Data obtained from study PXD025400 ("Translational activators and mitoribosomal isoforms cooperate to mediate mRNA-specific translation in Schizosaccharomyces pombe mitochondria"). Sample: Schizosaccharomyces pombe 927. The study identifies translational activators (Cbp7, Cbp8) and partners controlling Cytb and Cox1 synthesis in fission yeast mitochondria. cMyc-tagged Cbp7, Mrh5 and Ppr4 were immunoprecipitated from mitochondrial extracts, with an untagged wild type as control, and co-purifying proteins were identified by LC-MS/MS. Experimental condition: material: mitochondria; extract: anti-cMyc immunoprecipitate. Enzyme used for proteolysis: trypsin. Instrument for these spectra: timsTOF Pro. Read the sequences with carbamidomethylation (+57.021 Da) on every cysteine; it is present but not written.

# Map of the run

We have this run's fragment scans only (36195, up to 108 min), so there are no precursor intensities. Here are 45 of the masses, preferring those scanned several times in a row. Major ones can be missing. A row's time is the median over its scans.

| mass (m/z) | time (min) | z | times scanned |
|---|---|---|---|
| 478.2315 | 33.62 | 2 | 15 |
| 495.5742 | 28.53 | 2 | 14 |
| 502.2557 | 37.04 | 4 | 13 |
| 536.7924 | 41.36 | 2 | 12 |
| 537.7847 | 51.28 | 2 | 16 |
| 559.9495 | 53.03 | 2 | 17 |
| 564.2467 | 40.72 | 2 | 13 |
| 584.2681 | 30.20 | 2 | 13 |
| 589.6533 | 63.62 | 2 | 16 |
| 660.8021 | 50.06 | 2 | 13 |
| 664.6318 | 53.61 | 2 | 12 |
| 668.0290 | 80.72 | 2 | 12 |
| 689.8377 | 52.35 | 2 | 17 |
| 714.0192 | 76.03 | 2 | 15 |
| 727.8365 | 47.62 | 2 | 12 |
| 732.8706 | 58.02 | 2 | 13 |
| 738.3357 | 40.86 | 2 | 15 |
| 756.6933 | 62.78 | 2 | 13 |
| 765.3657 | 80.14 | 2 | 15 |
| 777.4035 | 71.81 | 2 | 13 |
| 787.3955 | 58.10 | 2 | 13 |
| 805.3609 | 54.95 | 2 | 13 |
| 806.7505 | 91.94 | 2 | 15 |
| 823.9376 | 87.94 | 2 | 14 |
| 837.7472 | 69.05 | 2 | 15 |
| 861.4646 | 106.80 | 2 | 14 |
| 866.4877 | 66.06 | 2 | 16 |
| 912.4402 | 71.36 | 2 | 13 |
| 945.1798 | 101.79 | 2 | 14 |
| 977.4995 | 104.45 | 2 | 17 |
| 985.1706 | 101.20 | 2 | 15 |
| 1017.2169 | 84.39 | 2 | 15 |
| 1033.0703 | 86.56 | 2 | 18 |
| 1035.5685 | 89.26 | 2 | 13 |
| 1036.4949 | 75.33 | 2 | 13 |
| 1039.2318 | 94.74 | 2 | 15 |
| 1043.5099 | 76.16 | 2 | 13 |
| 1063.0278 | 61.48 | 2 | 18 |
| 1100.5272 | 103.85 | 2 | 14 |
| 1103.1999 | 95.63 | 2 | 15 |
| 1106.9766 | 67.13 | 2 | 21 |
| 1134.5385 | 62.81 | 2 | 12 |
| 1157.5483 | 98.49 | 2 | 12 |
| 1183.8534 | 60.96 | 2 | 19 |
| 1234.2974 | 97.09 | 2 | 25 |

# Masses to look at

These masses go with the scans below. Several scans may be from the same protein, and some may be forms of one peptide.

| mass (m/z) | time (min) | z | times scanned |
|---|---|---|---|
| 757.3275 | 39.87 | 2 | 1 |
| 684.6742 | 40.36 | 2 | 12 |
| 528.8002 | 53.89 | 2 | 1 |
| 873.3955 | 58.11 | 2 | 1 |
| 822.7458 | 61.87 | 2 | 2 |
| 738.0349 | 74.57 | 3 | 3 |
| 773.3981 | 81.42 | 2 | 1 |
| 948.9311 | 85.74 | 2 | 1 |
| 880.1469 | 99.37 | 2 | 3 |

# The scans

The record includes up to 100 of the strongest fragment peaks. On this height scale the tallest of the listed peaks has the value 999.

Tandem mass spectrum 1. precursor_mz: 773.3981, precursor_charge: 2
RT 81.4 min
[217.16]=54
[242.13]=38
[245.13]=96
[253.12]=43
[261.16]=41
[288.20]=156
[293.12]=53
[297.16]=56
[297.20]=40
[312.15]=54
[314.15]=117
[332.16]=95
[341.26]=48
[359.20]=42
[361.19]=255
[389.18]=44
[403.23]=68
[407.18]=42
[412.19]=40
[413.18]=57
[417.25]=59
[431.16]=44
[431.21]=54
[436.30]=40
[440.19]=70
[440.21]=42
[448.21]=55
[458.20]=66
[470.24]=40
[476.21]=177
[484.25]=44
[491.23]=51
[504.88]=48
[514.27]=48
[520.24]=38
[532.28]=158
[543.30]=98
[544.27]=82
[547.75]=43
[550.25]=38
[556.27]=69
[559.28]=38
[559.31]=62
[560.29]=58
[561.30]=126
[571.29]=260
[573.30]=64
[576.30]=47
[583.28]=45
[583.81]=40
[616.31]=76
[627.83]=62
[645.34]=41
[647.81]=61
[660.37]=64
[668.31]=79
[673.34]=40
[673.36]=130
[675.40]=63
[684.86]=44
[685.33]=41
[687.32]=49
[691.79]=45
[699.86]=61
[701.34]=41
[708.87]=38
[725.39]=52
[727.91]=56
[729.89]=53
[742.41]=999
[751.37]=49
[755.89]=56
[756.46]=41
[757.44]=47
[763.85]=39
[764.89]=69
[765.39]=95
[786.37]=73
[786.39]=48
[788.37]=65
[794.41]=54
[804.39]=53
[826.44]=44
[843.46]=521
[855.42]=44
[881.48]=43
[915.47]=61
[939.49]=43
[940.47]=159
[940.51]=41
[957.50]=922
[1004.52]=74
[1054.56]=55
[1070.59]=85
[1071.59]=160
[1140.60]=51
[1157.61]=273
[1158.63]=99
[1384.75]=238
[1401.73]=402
Call: SGPFSLNTPIEDIR, probability 99%
Matched peaks: [(742.41, "y6"), (957.50, "y8"), (843.46, "y7"), (1401.73, "y12"), (1157.61, "y10"), (571.29, "b6-H2O"), (361.19, "a4"), (476.21, "b5"), (940.47, "y8-NH3"), (532.28, "y4"), (288.20, "y2"), (314.15, "int. PFS-H2O"), (332.16, "int. PFS"), (765.39, "p-NH3 2+ isotope"), (1070.59, "y9"), (786.37, "b8-H2O"), (764.89, "p-NH3 2+"), (403.23, "y3"), (458.20, "b5-H2O"), (804.39, "b8"), (729.89, "y13 2+"), (725.39, "y6-NH3"), (1140.60, "y10-NH3"), (389.18, "b4"), (826.44, "y7-NH3"), (939.49, "y8-H2O"), (685.33, "b7-H2O"), (470.24, "y8-H2O 2+")]

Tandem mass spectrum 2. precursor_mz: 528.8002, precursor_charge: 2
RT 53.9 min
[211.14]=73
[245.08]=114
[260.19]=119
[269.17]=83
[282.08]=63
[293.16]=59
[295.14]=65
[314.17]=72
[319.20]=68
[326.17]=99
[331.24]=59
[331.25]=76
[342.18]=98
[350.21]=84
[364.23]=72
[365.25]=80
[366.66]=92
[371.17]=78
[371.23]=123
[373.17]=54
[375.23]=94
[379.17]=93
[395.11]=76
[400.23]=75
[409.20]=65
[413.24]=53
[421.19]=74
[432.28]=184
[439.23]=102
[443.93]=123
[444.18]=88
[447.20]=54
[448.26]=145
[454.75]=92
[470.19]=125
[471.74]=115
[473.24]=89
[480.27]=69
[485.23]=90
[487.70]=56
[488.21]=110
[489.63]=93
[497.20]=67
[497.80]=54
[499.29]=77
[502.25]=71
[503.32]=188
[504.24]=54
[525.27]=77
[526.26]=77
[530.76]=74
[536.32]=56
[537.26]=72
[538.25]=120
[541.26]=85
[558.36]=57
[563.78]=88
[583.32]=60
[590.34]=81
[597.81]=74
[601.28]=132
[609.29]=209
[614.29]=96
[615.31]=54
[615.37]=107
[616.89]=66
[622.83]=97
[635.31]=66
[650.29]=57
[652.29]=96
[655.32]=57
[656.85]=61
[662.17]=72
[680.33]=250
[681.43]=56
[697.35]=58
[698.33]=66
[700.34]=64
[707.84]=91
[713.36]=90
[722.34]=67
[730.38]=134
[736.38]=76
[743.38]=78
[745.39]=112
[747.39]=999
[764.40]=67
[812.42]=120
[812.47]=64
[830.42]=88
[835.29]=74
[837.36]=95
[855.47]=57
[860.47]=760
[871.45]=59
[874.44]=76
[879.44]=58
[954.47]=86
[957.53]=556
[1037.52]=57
Call: VPIDEATALK, probability 99%
Matched peaks: [(747.39, "y7"), (860.47, "y8"), (957.53, "y9"), (503.32, "y5"), (432.28, "y4"), (260.19, "y2")]

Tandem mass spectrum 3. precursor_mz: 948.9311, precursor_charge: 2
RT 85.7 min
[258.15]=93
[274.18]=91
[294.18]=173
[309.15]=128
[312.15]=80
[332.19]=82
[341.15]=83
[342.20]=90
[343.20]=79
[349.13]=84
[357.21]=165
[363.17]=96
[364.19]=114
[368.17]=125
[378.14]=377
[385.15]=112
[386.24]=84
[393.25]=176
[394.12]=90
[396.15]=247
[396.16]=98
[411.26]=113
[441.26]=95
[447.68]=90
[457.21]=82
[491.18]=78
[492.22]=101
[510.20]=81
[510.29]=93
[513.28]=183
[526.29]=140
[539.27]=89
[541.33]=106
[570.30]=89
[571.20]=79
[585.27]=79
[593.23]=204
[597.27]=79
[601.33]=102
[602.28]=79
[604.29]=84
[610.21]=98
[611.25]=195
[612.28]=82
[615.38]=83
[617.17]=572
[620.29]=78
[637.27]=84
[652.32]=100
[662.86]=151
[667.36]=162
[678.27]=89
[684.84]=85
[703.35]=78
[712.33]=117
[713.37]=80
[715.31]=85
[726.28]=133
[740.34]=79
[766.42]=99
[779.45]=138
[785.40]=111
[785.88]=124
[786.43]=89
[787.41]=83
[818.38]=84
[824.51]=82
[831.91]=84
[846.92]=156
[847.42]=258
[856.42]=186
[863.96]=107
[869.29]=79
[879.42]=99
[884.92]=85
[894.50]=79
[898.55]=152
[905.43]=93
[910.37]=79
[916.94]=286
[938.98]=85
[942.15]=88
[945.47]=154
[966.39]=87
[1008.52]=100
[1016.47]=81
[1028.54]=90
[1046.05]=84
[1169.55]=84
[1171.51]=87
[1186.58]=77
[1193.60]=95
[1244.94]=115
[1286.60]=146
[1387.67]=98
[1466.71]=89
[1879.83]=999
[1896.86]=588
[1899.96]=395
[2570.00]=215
Call: M[+15.9949]TFNTDYDNLCIVFK, probability 99%
Matched peaks: [(1896.86, "p"), (378.14, "b3-H2O"), (593.23, "b5-H2O"), (611.25, "b5"), (393.25, "y3"), (294.18, "y2"), (1286.60, "y10"), (779.45, "y6"), (726.28, "b6"), (368.17, "a3"), (1008.52, "y8"), (396.16, "b3"), (1387.67, "y11"), (510.20, "b4")]

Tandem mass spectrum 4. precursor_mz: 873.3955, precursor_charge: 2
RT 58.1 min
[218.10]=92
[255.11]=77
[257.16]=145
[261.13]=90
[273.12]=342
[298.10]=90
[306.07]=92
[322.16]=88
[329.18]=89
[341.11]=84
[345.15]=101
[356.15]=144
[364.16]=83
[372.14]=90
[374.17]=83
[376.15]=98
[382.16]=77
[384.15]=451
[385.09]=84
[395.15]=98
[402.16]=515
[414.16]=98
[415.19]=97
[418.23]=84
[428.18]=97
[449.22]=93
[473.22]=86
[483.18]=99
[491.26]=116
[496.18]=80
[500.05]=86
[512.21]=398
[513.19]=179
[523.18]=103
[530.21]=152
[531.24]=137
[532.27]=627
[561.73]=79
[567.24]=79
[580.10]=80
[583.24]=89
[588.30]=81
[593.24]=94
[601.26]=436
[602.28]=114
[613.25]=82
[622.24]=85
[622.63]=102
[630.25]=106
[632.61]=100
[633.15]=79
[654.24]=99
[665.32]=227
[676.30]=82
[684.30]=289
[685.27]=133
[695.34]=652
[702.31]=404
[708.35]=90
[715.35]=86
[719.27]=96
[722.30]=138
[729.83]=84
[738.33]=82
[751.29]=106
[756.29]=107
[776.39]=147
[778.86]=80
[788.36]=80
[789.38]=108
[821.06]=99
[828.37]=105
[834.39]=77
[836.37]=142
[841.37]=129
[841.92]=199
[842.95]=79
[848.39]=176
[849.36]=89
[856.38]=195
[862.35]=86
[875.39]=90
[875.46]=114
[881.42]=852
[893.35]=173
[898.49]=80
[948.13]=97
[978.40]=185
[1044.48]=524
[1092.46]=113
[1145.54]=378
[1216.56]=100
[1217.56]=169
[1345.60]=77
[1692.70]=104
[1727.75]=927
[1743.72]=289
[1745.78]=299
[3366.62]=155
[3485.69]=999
Call: GNTEQATYWYNEAAK, probability 99%
Matched peaks: [(881.42, "y7"), (695.34, "y6"), (532.27, "y5"), (1044.48, "y8"), (402.16, "b4"), (384.15, "b4-H2O"), (601.26, "b6"), (702.31, "b7"), (512.21, "b5-H2O"), (1145.54, "y9"), (273.12, "b3"), (1745.78, "p"), (684.30, "b7-H2O"), (513.19, "b5-NH3"), (530.21, "b5"), (836.37, "y14-NH3 2+"), (685.27, "b7-NH3"), (1216.56, "y10"), (593.24, "int. WYNE"), (583.24, "b6-H2O"), (418.23, "y4"), (374.17, "a4"), (778.86, "y13-H2O 2+"), (255.11, "b3-H2O")]

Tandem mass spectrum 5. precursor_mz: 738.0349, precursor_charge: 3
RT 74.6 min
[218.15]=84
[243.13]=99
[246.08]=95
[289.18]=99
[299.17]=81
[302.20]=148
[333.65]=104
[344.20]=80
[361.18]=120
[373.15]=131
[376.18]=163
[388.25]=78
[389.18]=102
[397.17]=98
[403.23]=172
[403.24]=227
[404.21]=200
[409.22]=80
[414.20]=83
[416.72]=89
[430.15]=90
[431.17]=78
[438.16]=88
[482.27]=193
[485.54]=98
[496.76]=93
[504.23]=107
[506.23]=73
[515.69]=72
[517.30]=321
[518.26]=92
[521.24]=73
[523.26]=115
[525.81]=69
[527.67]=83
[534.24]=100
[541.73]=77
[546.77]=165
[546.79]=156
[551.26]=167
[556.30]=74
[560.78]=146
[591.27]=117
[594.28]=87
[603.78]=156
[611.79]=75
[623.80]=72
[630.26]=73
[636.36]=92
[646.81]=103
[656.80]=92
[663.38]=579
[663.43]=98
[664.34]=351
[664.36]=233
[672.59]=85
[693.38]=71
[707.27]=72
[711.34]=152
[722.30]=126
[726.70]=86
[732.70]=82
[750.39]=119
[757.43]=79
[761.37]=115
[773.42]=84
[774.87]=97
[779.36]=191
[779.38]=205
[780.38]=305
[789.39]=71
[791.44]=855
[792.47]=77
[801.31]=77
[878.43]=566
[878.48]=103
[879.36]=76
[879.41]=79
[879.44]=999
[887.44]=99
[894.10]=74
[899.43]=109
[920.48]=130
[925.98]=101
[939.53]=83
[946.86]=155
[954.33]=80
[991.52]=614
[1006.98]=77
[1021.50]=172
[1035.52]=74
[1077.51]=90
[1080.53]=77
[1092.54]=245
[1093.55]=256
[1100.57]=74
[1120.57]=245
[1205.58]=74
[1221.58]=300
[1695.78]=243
Call: LGEHNIDVLEGNEQFINAAK with an M+1 precursor, probability 90%
Matched peaks: [(879.44, "y16-NH3 2+"), (791.44, "y7"), (991.52, "b9"), (663.38, "y6"), (878.43, "b8"), (664.34, "b6"), (1120.57, "b10"), (1695.78, "b15"), (779.36, "b7"), (403.23, "y4"), (551.26, "b5"), (560.78, "b10 2+"), (920.48, "y8"), (761.37, "b7-H2O"), (289.18, "y3"), (774.87, "b14 2+"), (518.26, "int. EQFI"), (218.15, "y2"), (299.17, "int. INA")]

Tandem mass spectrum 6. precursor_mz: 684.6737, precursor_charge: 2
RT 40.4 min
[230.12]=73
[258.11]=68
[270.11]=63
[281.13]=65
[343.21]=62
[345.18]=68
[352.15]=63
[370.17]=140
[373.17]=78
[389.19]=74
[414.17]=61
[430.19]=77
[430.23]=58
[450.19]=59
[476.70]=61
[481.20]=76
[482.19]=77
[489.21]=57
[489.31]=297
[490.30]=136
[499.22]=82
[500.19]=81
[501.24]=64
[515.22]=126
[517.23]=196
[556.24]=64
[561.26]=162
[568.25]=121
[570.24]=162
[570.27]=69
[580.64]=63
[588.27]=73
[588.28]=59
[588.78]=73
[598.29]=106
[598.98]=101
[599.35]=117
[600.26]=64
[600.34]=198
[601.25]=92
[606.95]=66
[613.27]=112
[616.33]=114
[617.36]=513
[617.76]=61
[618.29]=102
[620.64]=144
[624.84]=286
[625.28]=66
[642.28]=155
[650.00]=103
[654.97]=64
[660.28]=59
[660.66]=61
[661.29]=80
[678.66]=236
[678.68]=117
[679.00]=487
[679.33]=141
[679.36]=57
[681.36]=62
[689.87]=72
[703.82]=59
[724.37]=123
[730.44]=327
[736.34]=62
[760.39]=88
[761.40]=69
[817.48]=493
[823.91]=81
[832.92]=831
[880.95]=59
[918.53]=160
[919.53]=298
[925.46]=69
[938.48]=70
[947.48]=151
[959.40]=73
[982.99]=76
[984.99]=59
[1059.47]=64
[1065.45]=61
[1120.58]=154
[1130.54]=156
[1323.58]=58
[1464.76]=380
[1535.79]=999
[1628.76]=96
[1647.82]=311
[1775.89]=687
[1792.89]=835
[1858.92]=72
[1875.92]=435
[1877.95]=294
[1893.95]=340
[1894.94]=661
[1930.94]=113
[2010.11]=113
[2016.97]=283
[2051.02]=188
Call: none found

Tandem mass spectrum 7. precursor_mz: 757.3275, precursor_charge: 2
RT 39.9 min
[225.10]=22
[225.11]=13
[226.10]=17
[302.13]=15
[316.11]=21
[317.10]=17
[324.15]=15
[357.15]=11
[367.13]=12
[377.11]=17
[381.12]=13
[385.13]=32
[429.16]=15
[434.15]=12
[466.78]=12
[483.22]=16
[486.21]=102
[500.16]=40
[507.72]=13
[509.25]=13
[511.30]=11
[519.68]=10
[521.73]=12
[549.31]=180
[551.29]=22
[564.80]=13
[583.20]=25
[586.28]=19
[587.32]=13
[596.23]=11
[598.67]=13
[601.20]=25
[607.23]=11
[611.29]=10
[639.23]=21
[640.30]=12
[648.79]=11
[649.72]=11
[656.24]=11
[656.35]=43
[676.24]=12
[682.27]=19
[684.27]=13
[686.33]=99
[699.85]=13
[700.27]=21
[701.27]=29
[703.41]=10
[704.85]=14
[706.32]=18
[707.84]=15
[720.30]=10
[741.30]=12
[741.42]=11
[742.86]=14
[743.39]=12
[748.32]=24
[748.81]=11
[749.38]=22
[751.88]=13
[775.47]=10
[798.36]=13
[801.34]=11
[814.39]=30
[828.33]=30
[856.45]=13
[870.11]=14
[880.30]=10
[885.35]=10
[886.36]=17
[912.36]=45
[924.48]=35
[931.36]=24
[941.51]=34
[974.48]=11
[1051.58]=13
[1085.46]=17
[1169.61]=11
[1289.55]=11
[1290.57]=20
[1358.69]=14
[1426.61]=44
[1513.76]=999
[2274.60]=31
Call: SHCDTVQTVGLCH, probability 99%
Matched peaks: [(486.21, "y4"), (686.33, "y6"), (912.36, "b8-NH3"), (1426.61, "y12"), (500.16, "b4"), (385.13, "b3"), (828.33, "b7"), (814.39, "y7"), (583.20, "b5-H2O"), (601.20, "b5"), (748.32, "p-H2O 2+"), (225.10, "b2"), (316.11, "y2"), (700.27, "b6"), (682.27, "b6-H2O"), (377.11, "int. CDT"), (1085.46, "b10"), (1289.55, "y11"), (748.81, "p-NH3 2+")]

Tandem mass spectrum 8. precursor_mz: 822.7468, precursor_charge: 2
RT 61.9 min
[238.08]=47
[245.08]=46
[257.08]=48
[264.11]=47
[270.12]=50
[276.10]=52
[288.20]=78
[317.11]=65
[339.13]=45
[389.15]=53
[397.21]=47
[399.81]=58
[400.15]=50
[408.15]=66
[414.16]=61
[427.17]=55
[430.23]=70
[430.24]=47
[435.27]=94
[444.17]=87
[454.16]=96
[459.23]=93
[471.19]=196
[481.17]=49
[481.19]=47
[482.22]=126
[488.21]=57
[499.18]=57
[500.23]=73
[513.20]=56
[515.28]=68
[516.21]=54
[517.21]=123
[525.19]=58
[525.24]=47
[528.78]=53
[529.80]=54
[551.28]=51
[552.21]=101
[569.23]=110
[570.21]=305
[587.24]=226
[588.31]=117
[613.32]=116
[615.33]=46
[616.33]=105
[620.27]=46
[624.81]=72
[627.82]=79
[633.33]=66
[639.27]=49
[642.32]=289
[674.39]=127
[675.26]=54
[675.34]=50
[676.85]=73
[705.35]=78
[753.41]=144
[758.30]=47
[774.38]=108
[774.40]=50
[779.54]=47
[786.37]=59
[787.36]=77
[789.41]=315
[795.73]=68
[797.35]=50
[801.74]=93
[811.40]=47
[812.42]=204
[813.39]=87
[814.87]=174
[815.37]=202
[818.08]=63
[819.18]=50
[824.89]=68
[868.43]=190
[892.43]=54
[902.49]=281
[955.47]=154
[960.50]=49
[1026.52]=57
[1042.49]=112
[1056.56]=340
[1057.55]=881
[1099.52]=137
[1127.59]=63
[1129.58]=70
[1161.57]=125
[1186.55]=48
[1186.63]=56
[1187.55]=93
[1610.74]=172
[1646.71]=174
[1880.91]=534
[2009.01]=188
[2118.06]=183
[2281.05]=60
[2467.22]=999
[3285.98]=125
Call: unknown

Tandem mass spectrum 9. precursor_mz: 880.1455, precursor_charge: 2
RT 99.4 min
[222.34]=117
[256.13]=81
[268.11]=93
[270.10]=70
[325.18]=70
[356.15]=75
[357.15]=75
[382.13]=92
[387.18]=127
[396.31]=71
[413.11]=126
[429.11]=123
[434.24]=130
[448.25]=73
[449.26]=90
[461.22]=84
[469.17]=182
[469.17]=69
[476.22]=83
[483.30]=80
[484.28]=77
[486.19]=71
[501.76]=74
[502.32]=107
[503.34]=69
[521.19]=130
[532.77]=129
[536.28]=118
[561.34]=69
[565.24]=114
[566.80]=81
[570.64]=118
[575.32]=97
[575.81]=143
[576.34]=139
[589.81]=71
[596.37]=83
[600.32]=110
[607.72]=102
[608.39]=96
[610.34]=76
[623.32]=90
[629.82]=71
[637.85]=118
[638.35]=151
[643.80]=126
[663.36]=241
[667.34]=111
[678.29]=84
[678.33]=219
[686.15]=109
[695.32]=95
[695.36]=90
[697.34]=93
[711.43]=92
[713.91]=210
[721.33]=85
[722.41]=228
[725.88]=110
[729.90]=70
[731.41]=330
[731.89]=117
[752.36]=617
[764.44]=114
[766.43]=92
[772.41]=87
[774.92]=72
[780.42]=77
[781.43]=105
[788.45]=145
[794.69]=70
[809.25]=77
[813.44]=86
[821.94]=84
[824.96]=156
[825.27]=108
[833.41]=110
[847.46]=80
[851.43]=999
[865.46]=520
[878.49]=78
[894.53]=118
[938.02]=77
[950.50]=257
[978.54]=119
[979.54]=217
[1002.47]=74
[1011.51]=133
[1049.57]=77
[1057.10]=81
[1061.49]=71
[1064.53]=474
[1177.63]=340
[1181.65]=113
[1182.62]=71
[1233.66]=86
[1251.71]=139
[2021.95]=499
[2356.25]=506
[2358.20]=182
Call: not identified

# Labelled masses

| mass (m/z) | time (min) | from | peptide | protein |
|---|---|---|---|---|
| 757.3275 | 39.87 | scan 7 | SHCDTVQTVGLCH | ctr6 |
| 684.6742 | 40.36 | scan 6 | unknown | - |
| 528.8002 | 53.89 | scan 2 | VPIDEATALK | chr4 |
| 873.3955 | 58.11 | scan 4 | GNTEQATYWYNEAAK | chr4 |
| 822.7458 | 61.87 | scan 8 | unknown | - |
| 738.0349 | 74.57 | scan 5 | LGEHNIDVLEGNEQFINAAK with an M+1 precursor | Trypsin (P00761) of Sus scrofa, a contaminant |
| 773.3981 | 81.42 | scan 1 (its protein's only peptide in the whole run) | SGPFSLNTPIEDIR | SPCC1020.05 (rests on one peptide) |
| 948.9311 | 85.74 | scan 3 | M[+15.9949]TFNTDYDNLCIVFK | ctr6 |
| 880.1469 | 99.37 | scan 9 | unknown | - |

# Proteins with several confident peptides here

- Scans 2 and 4: 2 peptides of Chitin synthase regulatory factor 4 (chr4, O94614). These scans cover residues 418-427 and 526-540 of its 633 residues.
- Scans 3 and 7: 2 peptides of Copper transport protein ctr6 (ctr6, Q9USV7). These scans cover residues 16-30 and 136-148 of its 148 residues.